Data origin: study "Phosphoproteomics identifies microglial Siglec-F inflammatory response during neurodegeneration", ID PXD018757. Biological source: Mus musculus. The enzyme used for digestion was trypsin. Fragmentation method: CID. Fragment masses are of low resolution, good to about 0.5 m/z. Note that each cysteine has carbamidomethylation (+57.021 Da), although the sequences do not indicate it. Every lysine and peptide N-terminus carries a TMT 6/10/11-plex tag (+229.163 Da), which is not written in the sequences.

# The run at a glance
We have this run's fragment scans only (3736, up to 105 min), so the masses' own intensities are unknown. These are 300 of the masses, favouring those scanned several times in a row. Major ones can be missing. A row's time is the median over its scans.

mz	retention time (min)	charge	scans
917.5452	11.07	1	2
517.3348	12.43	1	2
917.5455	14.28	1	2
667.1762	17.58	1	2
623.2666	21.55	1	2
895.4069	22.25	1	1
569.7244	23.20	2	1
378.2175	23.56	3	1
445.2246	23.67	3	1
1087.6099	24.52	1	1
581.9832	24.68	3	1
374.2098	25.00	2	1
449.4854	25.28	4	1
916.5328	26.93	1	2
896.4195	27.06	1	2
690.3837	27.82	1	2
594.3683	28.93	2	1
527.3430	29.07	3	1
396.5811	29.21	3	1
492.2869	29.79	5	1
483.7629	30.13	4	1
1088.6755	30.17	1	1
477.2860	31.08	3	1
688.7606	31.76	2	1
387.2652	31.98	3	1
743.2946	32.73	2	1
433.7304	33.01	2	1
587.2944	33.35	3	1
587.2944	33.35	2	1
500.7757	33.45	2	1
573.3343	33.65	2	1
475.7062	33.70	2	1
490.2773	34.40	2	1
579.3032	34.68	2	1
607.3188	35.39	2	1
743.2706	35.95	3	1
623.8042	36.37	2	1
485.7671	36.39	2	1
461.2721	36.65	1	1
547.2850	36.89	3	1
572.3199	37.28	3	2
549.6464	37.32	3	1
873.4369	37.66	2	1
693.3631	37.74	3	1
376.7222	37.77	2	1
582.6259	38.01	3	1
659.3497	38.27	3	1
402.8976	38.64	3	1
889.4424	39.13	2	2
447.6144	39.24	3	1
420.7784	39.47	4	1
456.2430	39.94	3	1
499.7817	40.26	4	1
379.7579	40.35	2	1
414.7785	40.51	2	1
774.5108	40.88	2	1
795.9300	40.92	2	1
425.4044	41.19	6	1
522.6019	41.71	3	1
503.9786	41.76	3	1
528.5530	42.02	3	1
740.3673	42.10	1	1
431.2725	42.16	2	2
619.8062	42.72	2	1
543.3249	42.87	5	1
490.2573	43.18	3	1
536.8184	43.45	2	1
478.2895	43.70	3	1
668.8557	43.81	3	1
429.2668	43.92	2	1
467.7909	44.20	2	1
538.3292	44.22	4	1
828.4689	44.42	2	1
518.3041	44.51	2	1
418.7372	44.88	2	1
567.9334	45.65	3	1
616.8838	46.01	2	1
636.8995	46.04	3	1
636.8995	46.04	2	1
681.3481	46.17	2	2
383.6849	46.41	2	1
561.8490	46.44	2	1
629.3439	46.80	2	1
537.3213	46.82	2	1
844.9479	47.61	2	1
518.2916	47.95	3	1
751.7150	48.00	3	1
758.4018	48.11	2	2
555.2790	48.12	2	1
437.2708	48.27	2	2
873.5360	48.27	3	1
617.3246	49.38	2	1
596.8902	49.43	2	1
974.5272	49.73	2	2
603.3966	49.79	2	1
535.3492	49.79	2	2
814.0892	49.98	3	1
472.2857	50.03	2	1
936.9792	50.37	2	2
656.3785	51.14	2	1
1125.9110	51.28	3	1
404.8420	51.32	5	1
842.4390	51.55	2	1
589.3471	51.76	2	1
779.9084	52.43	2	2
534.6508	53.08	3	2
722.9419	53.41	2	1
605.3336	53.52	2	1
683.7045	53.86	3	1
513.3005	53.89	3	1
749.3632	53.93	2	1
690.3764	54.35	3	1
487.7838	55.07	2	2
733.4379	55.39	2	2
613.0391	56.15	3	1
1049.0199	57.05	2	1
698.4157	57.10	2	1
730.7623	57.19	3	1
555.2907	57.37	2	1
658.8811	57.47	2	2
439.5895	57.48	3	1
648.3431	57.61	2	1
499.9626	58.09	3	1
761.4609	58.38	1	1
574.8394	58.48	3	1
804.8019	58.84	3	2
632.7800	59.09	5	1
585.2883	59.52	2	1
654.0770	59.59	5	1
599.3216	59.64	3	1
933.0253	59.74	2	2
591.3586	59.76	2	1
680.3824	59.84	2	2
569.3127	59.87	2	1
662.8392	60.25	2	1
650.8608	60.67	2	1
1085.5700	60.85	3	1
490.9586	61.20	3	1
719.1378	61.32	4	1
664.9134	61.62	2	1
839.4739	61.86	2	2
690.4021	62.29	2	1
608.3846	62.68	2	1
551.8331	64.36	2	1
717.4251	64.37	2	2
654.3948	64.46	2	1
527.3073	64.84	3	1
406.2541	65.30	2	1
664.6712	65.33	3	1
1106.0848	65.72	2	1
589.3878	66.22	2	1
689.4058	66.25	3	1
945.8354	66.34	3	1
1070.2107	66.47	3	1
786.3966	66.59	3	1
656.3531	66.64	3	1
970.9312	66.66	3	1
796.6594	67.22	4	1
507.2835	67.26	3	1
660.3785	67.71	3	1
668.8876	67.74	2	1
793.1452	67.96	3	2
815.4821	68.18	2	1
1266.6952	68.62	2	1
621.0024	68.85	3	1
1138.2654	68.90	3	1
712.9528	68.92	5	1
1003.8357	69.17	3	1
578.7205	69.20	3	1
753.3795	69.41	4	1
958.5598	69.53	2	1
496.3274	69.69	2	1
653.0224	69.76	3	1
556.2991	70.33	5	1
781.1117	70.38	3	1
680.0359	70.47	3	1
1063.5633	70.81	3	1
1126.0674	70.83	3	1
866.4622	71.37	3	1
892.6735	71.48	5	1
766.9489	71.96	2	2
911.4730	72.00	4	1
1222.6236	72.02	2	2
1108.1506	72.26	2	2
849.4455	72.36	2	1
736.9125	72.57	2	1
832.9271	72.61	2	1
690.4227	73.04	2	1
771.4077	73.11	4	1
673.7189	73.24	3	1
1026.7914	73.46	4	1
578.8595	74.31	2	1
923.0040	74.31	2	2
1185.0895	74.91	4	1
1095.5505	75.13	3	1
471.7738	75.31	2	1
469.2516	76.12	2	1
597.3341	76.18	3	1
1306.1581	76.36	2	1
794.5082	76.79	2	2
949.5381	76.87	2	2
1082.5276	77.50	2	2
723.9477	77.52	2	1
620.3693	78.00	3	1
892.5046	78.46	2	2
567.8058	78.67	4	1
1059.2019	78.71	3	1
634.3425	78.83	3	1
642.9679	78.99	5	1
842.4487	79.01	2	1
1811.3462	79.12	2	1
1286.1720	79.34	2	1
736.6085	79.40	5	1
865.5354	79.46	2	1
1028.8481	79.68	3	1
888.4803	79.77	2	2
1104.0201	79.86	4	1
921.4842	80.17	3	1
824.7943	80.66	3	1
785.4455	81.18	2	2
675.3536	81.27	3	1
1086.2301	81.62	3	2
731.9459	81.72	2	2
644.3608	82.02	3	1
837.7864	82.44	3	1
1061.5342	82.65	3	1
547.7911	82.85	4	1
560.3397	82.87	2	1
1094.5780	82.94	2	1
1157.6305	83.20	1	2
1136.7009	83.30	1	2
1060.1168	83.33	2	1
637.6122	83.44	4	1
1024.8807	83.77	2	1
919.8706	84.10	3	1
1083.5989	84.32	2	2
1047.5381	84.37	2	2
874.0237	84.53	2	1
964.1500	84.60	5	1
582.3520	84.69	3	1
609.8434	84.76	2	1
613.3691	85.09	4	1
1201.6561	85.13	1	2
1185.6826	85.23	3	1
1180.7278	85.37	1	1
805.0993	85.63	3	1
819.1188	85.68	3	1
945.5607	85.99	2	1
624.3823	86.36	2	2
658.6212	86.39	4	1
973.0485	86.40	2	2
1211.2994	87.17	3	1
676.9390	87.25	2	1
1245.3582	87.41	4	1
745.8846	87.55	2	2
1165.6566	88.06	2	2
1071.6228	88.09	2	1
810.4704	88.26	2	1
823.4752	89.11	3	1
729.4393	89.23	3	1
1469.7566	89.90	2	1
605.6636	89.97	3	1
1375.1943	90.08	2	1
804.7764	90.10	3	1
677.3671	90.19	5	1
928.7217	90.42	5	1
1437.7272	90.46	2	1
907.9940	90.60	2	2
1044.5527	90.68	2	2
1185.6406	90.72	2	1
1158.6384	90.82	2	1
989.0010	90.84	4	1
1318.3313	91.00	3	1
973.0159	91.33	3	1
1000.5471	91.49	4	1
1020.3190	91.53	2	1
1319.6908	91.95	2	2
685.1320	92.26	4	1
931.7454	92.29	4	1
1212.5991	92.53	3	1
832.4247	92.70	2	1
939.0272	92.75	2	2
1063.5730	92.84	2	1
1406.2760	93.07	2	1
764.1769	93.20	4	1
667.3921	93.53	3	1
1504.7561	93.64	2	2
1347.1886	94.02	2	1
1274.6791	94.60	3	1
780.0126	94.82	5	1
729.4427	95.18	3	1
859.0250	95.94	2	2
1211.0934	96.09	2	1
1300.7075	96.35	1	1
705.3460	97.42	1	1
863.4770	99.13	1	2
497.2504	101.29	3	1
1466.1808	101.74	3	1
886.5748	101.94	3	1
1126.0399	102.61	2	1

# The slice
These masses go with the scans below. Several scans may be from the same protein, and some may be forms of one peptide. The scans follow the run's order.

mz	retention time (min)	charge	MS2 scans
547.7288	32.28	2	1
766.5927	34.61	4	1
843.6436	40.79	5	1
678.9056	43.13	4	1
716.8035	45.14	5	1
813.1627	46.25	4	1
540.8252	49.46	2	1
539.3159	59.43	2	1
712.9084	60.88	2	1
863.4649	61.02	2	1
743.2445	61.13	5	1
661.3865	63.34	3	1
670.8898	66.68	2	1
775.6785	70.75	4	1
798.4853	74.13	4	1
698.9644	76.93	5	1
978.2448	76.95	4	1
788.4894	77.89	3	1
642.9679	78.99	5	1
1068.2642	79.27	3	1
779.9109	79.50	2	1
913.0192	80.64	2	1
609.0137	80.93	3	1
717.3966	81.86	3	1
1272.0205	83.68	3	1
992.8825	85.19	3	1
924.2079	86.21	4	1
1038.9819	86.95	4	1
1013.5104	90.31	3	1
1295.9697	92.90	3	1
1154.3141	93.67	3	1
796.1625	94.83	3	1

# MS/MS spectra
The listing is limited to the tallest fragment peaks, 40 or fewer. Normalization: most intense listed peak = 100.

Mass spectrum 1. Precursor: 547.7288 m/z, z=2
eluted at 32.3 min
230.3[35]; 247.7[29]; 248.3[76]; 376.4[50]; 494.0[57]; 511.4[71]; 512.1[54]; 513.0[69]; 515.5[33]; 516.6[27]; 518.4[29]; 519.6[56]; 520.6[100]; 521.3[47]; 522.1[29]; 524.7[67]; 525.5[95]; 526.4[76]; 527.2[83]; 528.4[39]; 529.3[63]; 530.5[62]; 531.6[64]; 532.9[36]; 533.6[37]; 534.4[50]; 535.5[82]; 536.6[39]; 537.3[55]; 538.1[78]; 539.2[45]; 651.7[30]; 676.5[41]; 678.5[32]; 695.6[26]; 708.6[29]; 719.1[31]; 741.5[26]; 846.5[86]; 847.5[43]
Matched peaks: no ion series assigned
Ranking: unidentified

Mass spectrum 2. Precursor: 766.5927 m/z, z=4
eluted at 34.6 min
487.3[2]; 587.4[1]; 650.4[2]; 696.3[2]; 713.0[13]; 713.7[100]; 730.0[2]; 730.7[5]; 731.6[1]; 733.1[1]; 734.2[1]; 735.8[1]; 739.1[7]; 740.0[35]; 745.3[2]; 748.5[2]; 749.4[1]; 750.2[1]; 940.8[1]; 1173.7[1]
Matched peaks: no ion series assigned
Ranking: {"SISQSSTDSYSSAASYTDSSDDETSPR picked at isotope +3": "uncertain"}
Protein: Putative adenosylhomocysteinase 3 (Ahcyl2, Q68FL4), if the peptide is right

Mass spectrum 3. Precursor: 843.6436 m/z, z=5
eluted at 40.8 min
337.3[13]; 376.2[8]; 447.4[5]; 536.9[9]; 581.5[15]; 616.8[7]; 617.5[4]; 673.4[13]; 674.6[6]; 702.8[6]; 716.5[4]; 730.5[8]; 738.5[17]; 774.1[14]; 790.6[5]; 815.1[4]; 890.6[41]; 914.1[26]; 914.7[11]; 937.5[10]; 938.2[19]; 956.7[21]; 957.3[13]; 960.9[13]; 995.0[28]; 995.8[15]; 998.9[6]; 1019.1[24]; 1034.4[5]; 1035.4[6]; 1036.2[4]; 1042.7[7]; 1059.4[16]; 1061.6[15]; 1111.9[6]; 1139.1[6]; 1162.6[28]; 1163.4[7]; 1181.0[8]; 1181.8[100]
Matched peaks:
376.2 y1 +K
447.4 y2 +A
673.4 y4 +PE
337.3 y4++
730.5 y5 +G
1111.9 y10
815.1 y18+++
890.6 y20+++ +PE
914.1 y21+++ +A
956.7 y23+++ +GA
995.0 y24+++ +D
1061.6 y27+++ +GAA
716.5 b6
581.5 b11++
738.5 b15++
774.1 b16++ +A
1162.6 b31+++
674.6 y4 isotope
Ranking: {"AGEASAESTGAADGAAPEEGEAKKTEAPAAAGPEAK": "probable"}
Protein: Brain acid soluble protein 1 (Basp1, Q91XV3)

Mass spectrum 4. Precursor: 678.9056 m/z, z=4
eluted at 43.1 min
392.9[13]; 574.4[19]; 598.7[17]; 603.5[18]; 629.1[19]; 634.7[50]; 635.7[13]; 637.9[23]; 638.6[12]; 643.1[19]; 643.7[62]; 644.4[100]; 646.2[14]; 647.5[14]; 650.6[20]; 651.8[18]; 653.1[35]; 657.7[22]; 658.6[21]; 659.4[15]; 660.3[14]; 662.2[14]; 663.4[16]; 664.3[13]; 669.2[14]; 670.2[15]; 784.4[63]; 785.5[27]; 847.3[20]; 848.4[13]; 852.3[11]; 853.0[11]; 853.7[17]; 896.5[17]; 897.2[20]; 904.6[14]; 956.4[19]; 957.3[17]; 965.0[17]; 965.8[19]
Matched peaks:
574.4 y5
784.4 y7 +PL
392.9 y7++
896.5 b12++
965.0 b13++ +H
643.7 b13+++
785.5 y7 isotope
Ranking: {"QVRPVTEKLPANHPLLTGQR": "probable"}
Protein: V-type proton ATPase catalytic subunit A (Atp6v1a, P50516)

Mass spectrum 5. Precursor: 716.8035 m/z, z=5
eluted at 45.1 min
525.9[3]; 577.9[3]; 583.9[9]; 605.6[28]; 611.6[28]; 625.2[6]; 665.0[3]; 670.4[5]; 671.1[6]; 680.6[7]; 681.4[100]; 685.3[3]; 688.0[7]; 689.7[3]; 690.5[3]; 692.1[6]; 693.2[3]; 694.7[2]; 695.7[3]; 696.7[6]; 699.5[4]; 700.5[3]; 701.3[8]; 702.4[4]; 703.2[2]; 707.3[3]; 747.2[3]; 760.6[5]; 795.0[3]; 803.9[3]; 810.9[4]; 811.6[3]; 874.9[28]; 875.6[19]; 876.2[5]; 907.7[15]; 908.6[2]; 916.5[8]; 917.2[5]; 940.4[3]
Matched peaks:
916.5 y13++
611.6 y13+++
699.5 b5
874.9 b14++
605.6 y13-H2O+++
681.4 b5-H2O or y8++
907.7 y13-H2O++ or b7-NH3
Ranking: {"TPALSPQRPLTTQQPQSGTLKEPDSSK": "probable"}
Protein: Synapsin-2 (Syn2, Q64332)

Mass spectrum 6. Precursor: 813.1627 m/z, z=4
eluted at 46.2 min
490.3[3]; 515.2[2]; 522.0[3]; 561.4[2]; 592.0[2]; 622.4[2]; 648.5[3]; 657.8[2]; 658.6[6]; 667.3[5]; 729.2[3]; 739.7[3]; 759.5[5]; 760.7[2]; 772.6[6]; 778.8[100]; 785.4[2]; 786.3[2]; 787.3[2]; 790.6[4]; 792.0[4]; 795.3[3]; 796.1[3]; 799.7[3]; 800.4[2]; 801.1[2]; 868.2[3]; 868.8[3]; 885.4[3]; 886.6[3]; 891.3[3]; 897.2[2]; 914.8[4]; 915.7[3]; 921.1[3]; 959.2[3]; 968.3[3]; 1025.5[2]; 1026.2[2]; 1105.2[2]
Matched peaks:
490.3 y2 +NK
561.4 y3 +A
648.5 y4 +S
Ranking: {"AIAHYEQSADYYKGEESNSSANK": "secure"}
Protein: Beta-soluble NSF attachment protein (Napb, P28663) (or a close relative)

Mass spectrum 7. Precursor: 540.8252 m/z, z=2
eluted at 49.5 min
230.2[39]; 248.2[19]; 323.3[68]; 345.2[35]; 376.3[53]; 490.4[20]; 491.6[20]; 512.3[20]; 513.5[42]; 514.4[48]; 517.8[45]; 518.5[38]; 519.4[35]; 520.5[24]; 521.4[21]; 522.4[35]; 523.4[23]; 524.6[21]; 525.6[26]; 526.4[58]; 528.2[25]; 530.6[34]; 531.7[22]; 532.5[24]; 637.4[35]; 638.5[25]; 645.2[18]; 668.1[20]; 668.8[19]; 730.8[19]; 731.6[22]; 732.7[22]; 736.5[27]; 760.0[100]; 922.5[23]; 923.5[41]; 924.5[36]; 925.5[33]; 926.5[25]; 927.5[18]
Matched peaks: no ion series assigned
Ranking: unknown

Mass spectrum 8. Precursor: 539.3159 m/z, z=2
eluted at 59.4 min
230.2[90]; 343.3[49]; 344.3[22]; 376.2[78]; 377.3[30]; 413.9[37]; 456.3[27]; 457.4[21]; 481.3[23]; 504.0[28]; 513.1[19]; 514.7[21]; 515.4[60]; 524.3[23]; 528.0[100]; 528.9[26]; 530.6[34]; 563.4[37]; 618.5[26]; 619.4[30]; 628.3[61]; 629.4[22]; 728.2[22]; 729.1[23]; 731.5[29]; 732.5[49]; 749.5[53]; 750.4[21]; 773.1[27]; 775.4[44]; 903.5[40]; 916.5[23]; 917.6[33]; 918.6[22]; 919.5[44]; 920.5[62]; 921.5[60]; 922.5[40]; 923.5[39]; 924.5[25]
Matched peaks:
563.4 y4
749.5 y6 +GE
515.4 b3 +VGE
628.3 b4 +L
775.4 b5 +F
903.5 b6 +Q
530.6 prec-H2O++
629.4 b4 isotope
750.4 y6 isotope
Ranking: {"VGELFQR": "favoured"}
Protein: Alpha-internexin (Ina, P46660), if the peptide is right

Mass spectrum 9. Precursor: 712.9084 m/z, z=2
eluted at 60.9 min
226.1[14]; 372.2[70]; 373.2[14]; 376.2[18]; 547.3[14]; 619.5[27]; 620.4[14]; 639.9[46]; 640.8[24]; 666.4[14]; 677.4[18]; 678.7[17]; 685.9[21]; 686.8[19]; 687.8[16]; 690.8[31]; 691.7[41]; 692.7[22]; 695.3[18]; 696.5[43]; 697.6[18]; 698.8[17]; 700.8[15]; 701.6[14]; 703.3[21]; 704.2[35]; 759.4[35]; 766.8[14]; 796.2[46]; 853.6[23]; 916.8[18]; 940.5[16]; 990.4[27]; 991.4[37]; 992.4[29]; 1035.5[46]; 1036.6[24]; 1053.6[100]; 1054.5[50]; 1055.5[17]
Matched peaks:
372.2 y3 +PQQ
619.5 b3 +IYL
853.6 b5 +PH
940.5 b6 +S
1053.6 b7 +L
639.9 b9++ +PQ
704.2 prec-H2O++
373.2 y3 isotope
620.4 b3 isotope
1054.5 b7 isotope
Ranking: {"IYLPHSLPQQ": "uncertain"}
Protein: ATP synthase F(0) complex subunit 8 (Mtatp8, P03930), if the peptide is right

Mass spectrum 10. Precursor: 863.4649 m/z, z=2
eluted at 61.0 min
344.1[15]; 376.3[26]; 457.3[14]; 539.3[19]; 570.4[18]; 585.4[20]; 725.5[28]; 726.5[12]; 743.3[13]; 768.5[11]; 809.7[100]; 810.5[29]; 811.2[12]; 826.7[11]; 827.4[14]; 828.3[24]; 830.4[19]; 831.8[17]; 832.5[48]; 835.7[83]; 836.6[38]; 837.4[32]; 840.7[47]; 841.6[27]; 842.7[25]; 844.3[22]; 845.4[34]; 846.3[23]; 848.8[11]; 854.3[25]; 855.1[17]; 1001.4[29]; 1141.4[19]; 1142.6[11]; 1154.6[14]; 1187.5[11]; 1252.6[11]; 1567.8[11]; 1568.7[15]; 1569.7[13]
Matched peaks:
376.3 y1 +K
539.3 y2 +Y
725.5 y3 +W
1141.4 y7
344.1 b1 +N
457.3 b2 +L
585.4 b3 +Q
743.3 b5 +SA
1001.4 b7 +EE
1187.5 b8 +W
1252.6 y8-NH3
1142.6 y7 isotope
Ranking: {"NLQSAEEWYK": "secure"}
Protein: Alpha-internexin (Ina, P46660)

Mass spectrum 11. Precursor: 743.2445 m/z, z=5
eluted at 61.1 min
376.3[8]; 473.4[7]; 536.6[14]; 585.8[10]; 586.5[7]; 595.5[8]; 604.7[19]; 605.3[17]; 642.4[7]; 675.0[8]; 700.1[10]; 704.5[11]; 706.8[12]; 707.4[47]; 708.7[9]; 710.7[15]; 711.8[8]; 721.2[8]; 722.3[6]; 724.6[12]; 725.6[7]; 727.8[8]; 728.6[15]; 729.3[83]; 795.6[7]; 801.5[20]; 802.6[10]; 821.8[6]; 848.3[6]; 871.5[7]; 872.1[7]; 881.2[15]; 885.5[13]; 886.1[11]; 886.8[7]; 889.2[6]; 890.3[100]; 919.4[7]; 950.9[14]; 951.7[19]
Matched peaks:
376.3 y1 +K
704.5 y4 +TNI
801.5 y5 +P
950.9 y14++
848.3 y18+++
585.8 b7++
642.4 b8++ +I
675.0 b13+++
881.2 b18+++ or y19+++
802.6 y5 isotope
Ranking: {"AENGKLVINGKPITIFQERDPTNIK": "secure"}
Protein: Glyceraldehyde-3-phosphate dehydrogenase (Gapdh, P16858)

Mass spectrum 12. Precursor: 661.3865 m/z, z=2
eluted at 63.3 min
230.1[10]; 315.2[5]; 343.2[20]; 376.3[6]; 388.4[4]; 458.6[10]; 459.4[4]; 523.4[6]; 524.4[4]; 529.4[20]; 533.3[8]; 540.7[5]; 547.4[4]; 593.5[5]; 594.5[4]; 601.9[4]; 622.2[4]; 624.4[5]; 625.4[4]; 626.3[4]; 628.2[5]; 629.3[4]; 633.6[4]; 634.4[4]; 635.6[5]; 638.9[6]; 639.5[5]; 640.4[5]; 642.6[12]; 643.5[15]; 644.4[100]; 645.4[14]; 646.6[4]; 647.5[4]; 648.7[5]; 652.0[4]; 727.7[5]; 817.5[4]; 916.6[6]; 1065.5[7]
Matched peaks: no ion series assigned
Ranking: unassigned

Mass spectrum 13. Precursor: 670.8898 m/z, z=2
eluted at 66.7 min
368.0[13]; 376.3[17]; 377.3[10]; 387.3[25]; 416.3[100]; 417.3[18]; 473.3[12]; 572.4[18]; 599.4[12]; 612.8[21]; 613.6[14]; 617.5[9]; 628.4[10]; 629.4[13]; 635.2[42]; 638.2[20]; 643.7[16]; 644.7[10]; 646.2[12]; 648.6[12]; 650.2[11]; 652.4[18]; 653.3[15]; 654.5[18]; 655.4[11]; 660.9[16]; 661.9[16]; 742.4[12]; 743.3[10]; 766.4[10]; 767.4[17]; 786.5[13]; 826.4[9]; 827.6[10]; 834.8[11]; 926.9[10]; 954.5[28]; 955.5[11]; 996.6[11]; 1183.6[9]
Matched peaks:
387.3 y3 +IVR
599.4 y5 +PD
826.4 y8 +GGL
996.6 y10 +GL
572.4 b4
629.4 b5 +G
742.4 b6 +L
954.5 b8 +PD
955.5 b8 isotope
Ranking: {"DGLGGLPDIVR": "probable"}
Protein: Ubiquitin carboxyl-terminal hydrolase 5 (Usp5, P56399)

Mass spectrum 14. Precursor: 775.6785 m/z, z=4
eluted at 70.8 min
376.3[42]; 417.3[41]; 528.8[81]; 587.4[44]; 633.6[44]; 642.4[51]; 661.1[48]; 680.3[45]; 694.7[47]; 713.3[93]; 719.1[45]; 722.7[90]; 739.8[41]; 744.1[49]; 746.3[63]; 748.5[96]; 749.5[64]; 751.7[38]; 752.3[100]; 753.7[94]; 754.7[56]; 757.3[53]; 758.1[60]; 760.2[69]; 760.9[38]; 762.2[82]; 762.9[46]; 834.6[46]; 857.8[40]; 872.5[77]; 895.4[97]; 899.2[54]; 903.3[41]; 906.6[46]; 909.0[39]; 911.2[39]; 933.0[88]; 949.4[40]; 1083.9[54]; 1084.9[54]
Matched peaks:
417.3 y3 +LER
587.4 y5 +GL
872.5 y8 +GLD
528.8 b6++
748.5 b11++
834.6 b13++ +DG
899.2 b14++ +E
Ranking: {"VDKGVVPLAGTDGETTTQGLDGLLER": "probable"}
Protein: Fructose-bisphosphate aldolase C (Aldoc, P05063)

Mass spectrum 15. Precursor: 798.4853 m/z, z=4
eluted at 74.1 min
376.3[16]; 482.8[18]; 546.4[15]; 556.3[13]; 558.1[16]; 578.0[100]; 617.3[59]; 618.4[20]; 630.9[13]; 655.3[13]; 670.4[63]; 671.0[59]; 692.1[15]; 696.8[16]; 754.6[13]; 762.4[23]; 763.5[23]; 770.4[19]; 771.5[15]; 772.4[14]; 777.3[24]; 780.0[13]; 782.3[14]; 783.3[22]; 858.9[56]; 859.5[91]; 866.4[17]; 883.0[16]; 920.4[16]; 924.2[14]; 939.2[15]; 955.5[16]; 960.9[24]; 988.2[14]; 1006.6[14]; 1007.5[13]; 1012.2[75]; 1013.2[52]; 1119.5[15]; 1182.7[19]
Matched peaks:
376.3 y1 +K
546.4 y3 +IG
617.3 y4 +A
630.9 y8++
866.4 y10++ +KI
578.0 y10+++
670.4 y12+++ +YD
1119.5 y14++ +LD
556.3 b3 +VQV
655.3 b4 +V
754.6 b5 +V
1182.7 b9
858.9 b17+++
920.4 b19+++ +AI
618.4 y4 isotope
Ranking: {"VQVVVTVLDYDKIGKNDAIGK": "secure"}
Protein: Synaptotagmin-1 (Syt1, P46096)

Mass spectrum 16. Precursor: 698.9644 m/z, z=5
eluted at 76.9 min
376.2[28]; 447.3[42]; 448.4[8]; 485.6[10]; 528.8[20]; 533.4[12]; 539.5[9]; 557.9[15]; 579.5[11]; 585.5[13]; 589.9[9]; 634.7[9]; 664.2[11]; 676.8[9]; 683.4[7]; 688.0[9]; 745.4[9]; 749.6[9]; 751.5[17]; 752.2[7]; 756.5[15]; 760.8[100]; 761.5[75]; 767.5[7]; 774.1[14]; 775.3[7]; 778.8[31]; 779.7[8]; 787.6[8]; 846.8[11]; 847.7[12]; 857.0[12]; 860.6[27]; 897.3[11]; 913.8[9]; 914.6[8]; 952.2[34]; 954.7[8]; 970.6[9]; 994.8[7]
Matched peaks:
751.5 y12++
860.6 y14++ +FA
954.7 y16++ +ST
533.4 b5++
589.9 b6++ +L
664.2 b13+++
Ranking: {"LIKDHLFEESTFAPYIDELSDEQHR": "probable"}
Protein: Reticulon-1 (Rtn1, Q8K0T0)

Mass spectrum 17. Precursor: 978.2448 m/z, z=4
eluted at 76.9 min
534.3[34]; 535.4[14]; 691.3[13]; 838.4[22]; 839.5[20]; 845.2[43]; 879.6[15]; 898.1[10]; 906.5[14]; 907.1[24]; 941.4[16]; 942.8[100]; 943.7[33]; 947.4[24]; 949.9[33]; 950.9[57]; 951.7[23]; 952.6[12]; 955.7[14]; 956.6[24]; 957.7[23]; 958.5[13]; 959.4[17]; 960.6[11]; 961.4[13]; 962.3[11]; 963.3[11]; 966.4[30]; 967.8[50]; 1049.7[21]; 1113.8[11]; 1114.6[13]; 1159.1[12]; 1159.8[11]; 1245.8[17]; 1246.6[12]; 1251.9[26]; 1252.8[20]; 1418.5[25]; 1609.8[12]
Matched peaks:
1049.7 y15++
845.2 y18+++ +RYD
949.9 y21+++ +VTD
906.5 b13++
1159.1 b25+++
1245.8 b27+++ +IF
Ranking: {"NYNQPSEVTDRYDLGQVIKTEEFCEIFR picked at isotope +1": "outside chance", "ATTLLQTSSSTFGGSSTRGGSLLAGGGGFGGGSLYGGGGSR": "outside chance"}
Protein: CaM kinase-like vesicle-associated protein (Camkv, Q3UHL1), if the peptide is right

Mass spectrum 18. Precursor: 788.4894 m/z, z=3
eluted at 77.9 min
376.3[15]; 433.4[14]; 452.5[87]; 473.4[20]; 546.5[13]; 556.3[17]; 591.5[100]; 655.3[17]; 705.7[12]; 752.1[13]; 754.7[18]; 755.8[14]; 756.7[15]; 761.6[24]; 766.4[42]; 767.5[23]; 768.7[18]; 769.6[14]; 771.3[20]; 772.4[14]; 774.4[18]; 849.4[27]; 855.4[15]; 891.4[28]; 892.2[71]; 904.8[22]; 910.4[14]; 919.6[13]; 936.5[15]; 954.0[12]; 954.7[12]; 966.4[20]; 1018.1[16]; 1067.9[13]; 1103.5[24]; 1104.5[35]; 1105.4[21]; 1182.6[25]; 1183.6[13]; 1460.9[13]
Relative to scan 15, the neutral mass is about 827.47 Da lighter. Recurring here: scan 15's b3, b4, b9, y1 and y3. Moved by the same mass, divided by the ion's charge: that scan's y10++ to 452.5 (y4++ here), y14++ to 705.7 (y8++ here).
Matched peaks:
376.3 y1 +K
433.4 y2 +G
546.5 y3 +I
452.5 y4++ +K
705.7 y8++
904.8 y12++
954.0 y13++ +V
1018.1 y14++ +Q
556.3 b3 +VQV
655.3 b4 +V
954.7 b7 +VTV
1182.6 b9 +LD
1460.9 b11 +YD
966.4 b13++ +KI
936.5 b7-H2O
591.5 y6++ or b9++
754.7 y9++ or b5
855.4 b6 or y11++
1183.6 b9 isotope
Ranking: {"VQVVVTVLDYDKIGK": "favoured", "VQVVVTVLDYDKLGK": "outside chance"}
Protein: Synaptotagmin-1 (Syt1, P46096) (or a close relative)

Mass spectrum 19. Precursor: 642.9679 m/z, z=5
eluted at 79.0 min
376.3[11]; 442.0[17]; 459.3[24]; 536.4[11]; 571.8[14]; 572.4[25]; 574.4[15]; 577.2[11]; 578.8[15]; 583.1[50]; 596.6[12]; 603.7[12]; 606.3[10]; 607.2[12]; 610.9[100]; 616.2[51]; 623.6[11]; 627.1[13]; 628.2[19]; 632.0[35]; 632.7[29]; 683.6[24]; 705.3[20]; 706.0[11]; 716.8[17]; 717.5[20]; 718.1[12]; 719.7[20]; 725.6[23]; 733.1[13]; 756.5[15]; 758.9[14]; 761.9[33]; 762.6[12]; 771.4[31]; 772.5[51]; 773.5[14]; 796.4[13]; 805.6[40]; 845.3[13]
Matched peaks:
459.3 y4
572.4 y5 +L
772.5 y7 +SL
627.1 y11++
683.6 y12++ +I
733.1 y13++ +V
845.3 y15++ +SH
596.6 b6++
632.0 b7++ +A
761.9 b9++ +FL
805.6 b10++ +S
616.2 b12+++ +HV
771.4 b16+++
Ranking: {"ITKFENAFLSHVISQHQSLLGNIR": "secure"}
Protein: ATP synthase F(1) complex subunit alpha, mitochondrial (Atp5f1a, Q03265)

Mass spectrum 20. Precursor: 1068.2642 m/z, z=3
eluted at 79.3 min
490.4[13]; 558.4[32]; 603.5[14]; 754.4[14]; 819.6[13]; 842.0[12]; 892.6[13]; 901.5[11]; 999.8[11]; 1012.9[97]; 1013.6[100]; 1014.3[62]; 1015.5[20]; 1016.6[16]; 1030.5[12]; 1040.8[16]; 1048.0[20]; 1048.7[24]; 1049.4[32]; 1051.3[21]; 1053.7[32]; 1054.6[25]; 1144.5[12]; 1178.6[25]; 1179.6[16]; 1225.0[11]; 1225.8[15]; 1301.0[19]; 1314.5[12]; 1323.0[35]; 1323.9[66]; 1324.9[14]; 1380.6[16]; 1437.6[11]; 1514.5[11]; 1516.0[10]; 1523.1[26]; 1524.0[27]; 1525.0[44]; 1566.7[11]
Matched peaks:
490.4 y3 +GGK
603.5 y4 +L
819.6 y6 +SE
1178.6 y9 +VPY
842.0 y11++ +FK
892.6 y12++ +T
1030.5 y14++ +QF
1225.0 y17++ +FNE
1323.0 y19++ +PV
1380.6 y20++ +N
558.4 b3 +TLN
754.4 b5 +PV
901.5 b6 +F
1144.5 b8 +NE
1012.9 b13++
1301.0 b18++
1053.7 b14-H2O++
1179.6 y9 isotope
Ranking: {"TLNPVFNEQFTFKVPYSELGGK": "secure"}
Protein: Synaptotagmin-1 (Syt1, P46096)

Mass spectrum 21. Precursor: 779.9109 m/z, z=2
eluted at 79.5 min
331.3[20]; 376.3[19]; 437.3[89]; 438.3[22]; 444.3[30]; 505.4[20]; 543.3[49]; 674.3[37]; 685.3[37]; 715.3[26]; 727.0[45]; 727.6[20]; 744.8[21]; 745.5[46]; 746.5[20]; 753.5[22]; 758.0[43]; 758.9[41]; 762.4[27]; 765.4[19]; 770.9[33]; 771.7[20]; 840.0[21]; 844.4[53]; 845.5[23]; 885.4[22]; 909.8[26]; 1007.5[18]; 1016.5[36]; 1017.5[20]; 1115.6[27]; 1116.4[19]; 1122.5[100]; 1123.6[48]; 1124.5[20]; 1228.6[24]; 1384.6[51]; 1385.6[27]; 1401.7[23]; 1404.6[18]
Matched peaks:
437.3 y3 +FDR
715.3 y5 +YD
885.4 y7 +AV
1016.5 y8 +M
1115.6 y9 +V
1228.6 y10 +L
331.3 b1 +T
444.3 b2 +L
543.3 b3 +V
674.3 b4 +M
745.5 b5 +A
844.4 b6 +V
1007.5 b7 +Y
1122.5 b8 +D
1384.6 b10 +FD
727.6 b5-H2O
770.9 prec-H2O++
438.3 y3 isotope
746.5 b5 isotope
845.5 b6 isotope
1017.5 y8 isotope
1116.4 y9 isotope
1123.6 b8 isotope
1385.6 b10 isotope
Ranking: {"TLVMAVYDFDR": "secure"}
Protein: Synaptotagmin-1 (Syt1, P46096)

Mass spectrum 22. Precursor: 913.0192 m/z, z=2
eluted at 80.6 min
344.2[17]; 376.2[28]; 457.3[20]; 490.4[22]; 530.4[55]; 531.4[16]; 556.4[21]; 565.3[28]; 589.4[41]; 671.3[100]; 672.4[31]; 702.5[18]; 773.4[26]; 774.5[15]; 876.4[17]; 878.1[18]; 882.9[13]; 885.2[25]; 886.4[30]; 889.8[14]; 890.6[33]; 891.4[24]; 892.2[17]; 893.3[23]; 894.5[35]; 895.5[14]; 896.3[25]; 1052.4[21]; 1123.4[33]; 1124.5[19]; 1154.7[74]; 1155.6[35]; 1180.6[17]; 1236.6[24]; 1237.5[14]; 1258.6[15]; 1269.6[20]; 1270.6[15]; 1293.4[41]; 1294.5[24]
Matched peaks:
376.2 y1 +K
490.4 y2 +N
589.4 y3 +V
702.5 y4 +I
773.4 y5 +A
1154.7 y8 +SYM
1269.6 y9 +D
344.2 b1 +N
457.3 b2 +L
556.4 b3 +V
671.3 b4 +D
1052.4 b7 +SYM
1123.4 b8 +A
1236.6 b9 +I
672.4 b4 isotope
774.5 y5 isotope
1124.5 b8 isotope
1155.6 y8 isotope
1237.5 b9 isotope
1270.6 y9 isotope
Ranking: {"NLVDSYMAIVNK": "secure"}
Protein: Dynamin-1 (Dnm1, P39053)

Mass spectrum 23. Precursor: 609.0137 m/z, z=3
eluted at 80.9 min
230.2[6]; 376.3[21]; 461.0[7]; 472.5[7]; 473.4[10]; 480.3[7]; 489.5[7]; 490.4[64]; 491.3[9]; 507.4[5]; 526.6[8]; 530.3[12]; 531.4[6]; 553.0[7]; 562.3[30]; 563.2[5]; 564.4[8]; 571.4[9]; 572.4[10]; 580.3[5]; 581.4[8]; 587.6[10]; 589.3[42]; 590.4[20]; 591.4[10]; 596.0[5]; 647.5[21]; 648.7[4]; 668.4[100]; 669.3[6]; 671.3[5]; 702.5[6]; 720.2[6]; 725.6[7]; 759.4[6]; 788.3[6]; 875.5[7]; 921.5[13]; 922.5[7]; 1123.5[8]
The same neutral mass as scan 22, at another charge and at about the same time. Recurring here: that scan's b4, b8, y1, y2, y3 and y4.
Matched peaks:
376.3 y1 +K
490.4 y2 +N
589.3 y3 +V
702.5 y4 +I
671.3 b4
921.5 b6 +SY
1123.5 b8 +MA
562.3 b8++
668.4 b10++ +IV
725.6 b11++ +N
571.4 y3-H2O
572.4 y3-NH3
491.3 y2 isotope
590.4 y3 isotope
922.5 b6 isotope
Ranking: {"NLVDSYMAIVNK": "secure"}
Protein: Dynamin-1 (Dnm1, P39053)

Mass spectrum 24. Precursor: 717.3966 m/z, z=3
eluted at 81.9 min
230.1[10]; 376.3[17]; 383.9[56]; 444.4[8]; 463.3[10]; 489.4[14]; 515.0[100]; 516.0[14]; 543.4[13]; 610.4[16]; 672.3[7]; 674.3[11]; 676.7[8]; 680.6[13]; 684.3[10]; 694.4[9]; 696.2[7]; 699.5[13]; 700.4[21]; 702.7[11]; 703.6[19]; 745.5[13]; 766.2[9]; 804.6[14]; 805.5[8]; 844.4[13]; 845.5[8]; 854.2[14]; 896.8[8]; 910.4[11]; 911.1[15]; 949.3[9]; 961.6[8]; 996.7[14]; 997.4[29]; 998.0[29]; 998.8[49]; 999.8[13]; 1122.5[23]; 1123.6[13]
Relative to scan 21, the neutral mass is about 591.36 Da heavier. The peaks in common include scan 21's b2, b3, b4, b5 and b8.
Matched peaks:
376.3 y1 +K
463.3 y2 +S
610.4 y3 +F
383.9 y4++ +R
515.0 y6++ +FD
703.6 y9++ +VYD
804.6 y11++ +MA
854.2 y12++ +V
910.4 y13++ +L
444.4 b2 +TL
543.4 b3 +V
674.3 b4 +M
745.5 b5 +A
1122.5 b8 +VYD
694.4 y9-H2O++
844.4 b6 or b12++
1123.6 b8 isotope
Ranking: {"TLVMAVYDFDRFSK": "secure"}
Protein: Synaptotagmin-1 (Syt1, P46096)

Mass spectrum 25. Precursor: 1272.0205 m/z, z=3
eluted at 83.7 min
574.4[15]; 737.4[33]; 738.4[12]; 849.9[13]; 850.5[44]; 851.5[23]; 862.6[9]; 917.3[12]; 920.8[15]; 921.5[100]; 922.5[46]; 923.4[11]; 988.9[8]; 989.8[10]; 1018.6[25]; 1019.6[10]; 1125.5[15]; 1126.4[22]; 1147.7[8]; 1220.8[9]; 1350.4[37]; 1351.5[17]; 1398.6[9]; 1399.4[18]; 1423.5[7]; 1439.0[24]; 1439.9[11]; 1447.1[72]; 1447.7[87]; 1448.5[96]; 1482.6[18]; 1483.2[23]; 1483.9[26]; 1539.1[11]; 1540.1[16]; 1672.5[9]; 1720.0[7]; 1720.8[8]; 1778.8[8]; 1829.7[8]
Matched peaks:
862.6 y3 +KEK
1147.7 y6 +EGV
1125.5 y16++
1350.4 y20++
1447.7 y22++ +PP
1483.2 y23++ +A
574.4 b4
737.4 b5 +Y
850.5 b6 +I
921.5 b7 +A
1720.0 b28++
1018.6 y5 or b8
1398.6 b24++ or y21++
738.4 b5 isotope
851.5 b6 isotope
922.5 b7 isotope
Ranking: {"GSVTYIAPPGNYDASDVVLELEFEGVKEK": "secure"}
Protein: V-type proton ATPase catalytic subunit A (Atp6v1a, P50516)

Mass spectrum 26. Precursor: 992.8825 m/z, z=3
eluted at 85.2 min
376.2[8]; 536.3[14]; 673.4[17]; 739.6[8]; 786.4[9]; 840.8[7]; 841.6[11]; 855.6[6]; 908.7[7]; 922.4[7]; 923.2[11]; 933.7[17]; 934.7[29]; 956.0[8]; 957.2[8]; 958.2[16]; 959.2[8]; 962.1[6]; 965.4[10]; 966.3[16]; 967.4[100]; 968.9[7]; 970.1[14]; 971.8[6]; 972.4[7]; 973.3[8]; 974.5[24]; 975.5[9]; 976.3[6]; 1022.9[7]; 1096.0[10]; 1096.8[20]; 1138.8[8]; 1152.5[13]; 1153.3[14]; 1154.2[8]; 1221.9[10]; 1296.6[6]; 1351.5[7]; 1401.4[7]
Matched peaks:
376.2 y1 +K
536.3 y2 +C
673.4 y3 +H
786.4 y4 +L
933.7 y5 +F
1296.6 y8 +YAE
922.4 b14++
958.2 b15++ +A
1022.9 b16++ +E
1096.0 b17++ +F
1152.5 b18++ +L
908.7 a6
Ranking: {"RPLVLQLVNSTTEYAEFLHCK": "probable"}
Protein: Dynamin-1 (Dnm1, P39053)

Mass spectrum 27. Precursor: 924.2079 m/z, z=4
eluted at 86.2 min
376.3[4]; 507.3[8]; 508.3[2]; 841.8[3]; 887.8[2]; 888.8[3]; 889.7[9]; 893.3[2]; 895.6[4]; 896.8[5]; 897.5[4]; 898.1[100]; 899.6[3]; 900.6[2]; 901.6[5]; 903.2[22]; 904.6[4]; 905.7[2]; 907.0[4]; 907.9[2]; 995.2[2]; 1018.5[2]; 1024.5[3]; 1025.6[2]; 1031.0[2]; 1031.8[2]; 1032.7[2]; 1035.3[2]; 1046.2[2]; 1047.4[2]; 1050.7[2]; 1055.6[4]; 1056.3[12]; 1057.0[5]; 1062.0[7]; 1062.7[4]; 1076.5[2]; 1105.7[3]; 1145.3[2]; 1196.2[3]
Matched peaks: no ion series assigned
Ranking: no confident match

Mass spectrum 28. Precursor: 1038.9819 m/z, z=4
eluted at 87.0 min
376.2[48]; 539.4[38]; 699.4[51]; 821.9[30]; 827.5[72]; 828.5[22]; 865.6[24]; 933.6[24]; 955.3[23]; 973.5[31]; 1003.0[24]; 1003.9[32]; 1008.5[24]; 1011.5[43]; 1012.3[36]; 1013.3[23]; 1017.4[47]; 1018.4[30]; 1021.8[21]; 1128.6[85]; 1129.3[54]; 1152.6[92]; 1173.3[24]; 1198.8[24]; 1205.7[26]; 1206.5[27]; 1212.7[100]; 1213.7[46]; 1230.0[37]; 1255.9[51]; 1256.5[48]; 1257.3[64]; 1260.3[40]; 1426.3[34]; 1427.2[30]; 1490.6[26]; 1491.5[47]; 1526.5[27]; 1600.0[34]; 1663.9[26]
Matched peaks:
376.2 y1 +K
539.4 y2 +Y
699.4 y3 +C
827.5 y5 +GA
955.3 y6 +Q
821.9 y12++
865.6 y13++ +S
1212.7 b19++
1256.5 b20++ +S
1426.3 b23++ +PGW
1490.6 b24++ +E
1526.5 b25++ +A
1600.0 b26++ +F
1663.9 b27++ +Q
828.5 y5 isotope
Ranking: {"CLCLPGYGGDLCDVGLHFCSPGWEAFQGACYK": "probable"}
Protein: Brevican core protein (Bcan, Q61361)

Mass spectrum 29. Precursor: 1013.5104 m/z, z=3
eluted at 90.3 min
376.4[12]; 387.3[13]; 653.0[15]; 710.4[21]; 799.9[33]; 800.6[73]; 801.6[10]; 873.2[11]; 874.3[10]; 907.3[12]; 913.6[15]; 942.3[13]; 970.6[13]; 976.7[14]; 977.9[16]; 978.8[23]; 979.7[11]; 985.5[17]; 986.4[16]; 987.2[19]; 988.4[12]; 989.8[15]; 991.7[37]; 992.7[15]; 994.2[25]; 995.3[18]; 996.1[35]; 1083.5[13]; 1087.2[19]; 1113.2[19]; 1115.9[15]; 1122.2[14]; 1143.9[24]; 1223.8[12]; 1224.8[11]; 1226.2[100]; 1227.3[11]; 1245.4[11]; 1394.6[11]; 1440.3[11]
Matched peaks: no ion series assigned
Ranking: not identified

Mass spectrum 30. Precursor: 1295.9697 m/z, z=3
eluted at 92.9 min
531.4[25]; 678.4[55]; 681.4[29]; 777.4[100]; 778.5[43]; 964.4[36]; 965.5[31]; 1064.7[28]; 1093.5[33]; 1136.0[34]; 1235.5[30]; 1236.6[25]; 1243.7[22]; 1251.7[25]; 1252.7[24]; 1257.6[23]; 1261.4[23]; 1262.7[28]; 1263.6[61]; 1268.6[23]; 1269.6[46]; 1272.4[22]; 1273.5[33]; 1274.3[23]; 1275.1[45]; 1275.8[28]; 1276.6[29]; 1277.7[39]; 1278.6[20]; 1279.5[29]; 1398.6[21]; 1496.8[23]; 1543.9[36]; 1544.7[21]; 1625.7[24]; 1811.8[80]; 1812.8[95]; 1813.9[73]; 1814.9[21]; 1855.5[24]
Matched peaks:
1235.5 b8
1269.6 b20++
1811.8 b30++
1236.6 b8 isotope
Ranking: {"RTGRPFMCM[Oxidation]IMAASEPRALDWVASAN[Deamidated]LLDDIM picked at isotope +1": "outside chance", "TISFVGCMSQIVCVHFFAGGEMVLLVTM[Oxidation]AYDR picked at isotope +2": "outside chance", "RTGRPFMCMIM[Oxidation]AASEPRALDWVASANLLDDIM picked at isotope +2": "outside chance", "RTGRPFMCM[Oxidation]IMAASEPRALDWVASANLLDDIM picked at isotope +2": "outside chance"}
Protein: Apical junction component 1 homolog (Ajm1, A2AJA9), if the peptide is right

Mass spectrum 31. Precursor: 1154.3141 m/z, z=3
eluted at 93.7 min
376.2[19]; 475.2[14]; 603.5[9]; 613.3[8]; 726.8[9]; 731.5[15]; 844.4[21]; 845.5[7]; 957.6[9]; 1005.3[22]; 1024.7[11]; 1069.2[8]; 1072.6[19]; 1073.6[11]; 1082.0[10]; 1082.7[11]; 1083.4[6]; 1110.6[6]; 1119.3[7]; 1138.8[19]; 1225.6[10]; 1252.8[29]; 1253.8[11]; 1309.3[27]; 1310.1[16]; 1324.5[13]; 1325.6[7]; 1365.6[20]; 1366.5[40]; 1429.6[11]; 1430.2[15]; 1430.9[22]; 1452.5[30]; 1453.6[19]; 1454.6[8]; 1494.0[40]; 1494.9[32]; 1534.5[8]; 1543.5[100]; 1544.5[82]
Matched peaks:
376.2 y1 +K
475.2 y2 +V
603.5 y3 +Q
731.5 y4 +Q
844.4 y5 +L
957.6 y6 +I
1072.6 y7 +D
1005.3 y16++
1069.2 y17++ +Q
1110.6 b9
1225.6 b10 +D
613.3 b10++
1324.5 b11 +V
1452.5 b12 +Q
726.8 b12++
1024.7 b18++
1082.0 b19++ +D
1138.8 b20++ +L
1252.8 b22++ +LD
1309.3 b23++ +I
1365.6 b24++ +L
1430.2 b25++ +Q
1494.0 b26++ +Q
1543.5 b27++ +V
845.5 y5 isotope
1073.6 y7 isotope
1325.6 b11 isotope
1453.6 b12 isotope
Ranking: {"AHVTLGCAADVQPVQTGLDLLDILQQVK": "secure"}
Protein: 2',3'-cyclic-nucleotide 3'-phosphodiesterase (Cnp, P16330)

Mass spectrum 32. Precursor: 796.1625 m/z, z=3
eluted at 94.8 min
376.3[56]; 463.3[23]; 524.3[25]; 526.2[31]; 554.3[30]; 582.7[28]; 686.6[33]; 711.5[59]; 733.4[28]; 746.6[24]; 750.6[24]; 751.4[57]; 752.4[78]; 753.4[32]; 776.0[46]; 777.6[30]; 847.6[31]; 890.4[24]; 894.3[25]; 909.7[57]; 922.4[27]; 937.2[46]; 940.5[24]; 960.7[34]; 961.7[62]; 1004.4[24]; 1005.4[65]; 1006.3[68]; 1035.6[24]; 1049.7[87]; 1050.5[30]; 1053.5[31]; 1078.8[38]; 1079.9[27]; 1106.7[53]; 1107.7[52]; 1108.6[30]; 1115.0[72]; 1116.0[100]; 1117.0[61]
Matched peaks:
376.3 y1 +K
733.4 y2 +K
847.6 y3 +N
960.7 y4 +L
554.3 y5++ +F
524.3 b2 +FF
752.4 b4 +ID
940.5 b6 +TS
1053.5 b7 +I
1006.3 b13++
922.4 b6-H2O
1035.6 b7-H2O
753.4 b4 isotope
Ranking: {"FFIDTSIILFLNKK": "secure"}
Protein: Guanine nucleotide-binding protein G(o) subunit alpha (Gnao1, P18872)

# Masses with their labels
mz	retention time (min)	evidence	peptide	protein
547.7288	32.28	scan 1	unknown	-
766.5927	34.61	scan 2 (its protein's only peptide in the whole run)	SISQSSTDSYSSAASYTDSSDDETSPR picked at isotope +3 (uncertain)	Ahcyl2, if the peptide is right (rests on one peptide)
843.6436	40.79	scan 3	AGEASAESTGAADGAAPEEGEAKKTEAPAAAGPEAK	Basp1
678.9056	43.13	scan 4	QVRPVTEKLPANHPLLTGQR	Atp6v1a
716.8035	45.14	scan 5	TPALSPQRPLTTQQPQSGTLKEPDSSK	Syn2
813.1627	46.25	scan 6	AIAHYEQSADYYKGEESNSSANK	Napb (or a close relative)
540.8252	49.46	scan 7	unknown	-
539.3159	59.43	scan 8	VGELFQR (uncertain)	Ina, if the peptide is right
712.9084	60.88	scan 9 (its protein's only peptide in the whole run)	IYLPHSLPQQ (uncertain)	Mtatp8, if the peptide is right (rests on one peptide)
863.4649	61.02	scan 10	NLQSAEEWYK	Ina
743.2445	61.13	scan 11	AENGKLVINGKPITIFQERDPTNIK	Gapdh
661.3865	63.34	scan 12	unknown	-
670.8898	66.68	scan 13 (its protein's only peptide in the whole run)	DGLGGLPDIVR	Usp5 (rests on one peptide)
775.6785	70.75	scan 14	VDKGVVPLAGTDGETTTQGLDGLLER	Aldoc
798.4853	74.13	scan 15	VQVVVTVLDYDKIGKNDAIGK	Syt1
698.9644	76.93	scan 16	LIKDHLFEESTFAPYIDELSDEQHR	Rtn1
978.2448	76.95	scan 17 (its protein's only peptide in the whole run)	NYNQPSEVTDRYDLGQVIKTEEFCEIFR picked at isotope +1 (only a guess)	Camkv, if the peptide is right (rests on one peptide)
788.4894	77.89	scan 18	VQVVVTVLDYDKIGK (I or L uncertain)	Syt1 (or a close relative)
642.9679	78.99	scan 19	ITKFENAFLSHVISQHQSLLGNIR	Atp5f1a
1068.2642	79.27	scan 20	TLNPVFNEQFTFKVPYSELGGK	Syt1
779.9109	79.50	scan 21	TLVMAVYDFDR	Syt1
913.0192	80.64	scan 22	NLVDSYMAIVNK	Dnm1
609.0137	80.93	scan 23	NLVDSYMAIVNK	Dnm1
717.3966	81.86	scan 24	TLVMAVYDFDRFSK	Syt1
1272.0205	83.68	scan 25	GSVTYIAPPGNYDASDVVLELEFEGVKEK	Atp6v1a
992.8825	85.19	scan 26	RPLVLQLVNSTTEYAEFLHCK	Dnm1
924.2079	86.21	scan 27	unknown	-
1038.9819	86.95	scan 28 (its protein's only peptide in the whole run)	CLCLPGYGGDLCDVGLHFCSPGWEAFQGACYK	Bcan (rests on one peptide)
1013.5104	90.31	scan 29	unknown	-
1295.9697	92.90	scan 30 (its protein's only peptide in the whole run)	RTGRPFMCM[Oxidation]IMAASEPRALDWVASAN[Deamidated]LLDDIM picked at isotope +1 (only a guess)	Ajm1, if the peptide is right (rests on one peptide)
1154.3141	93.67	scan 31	AHVTLGCAADVQPVQTGLDLLDILQQVK	Cnp
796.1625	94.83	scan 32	FFIDTSIILFLNKK	Gnao1

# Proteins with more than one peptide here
- Scans 4 and 25: 2 peptides of V-type proton ATPase catalytic subunit A (Atp6v1a, P50516). These scans cover residues 174-202 and 213-232 of its 617 residues.
- Scans 15, 18, 20, 21 and 24: 5 peptides of Synaptotagmin-1 (Syt1, P46096). These scans cover residues 201-236 and 355-375 of its 421 residues. 1 of the peptides could also come from a close relative.
- Scans 22, 23 and 26: 2 peptides of Dynamin-1 (Dnm1, P39053). These scans cover residues 67-87 and 664-675 of its 867 residues.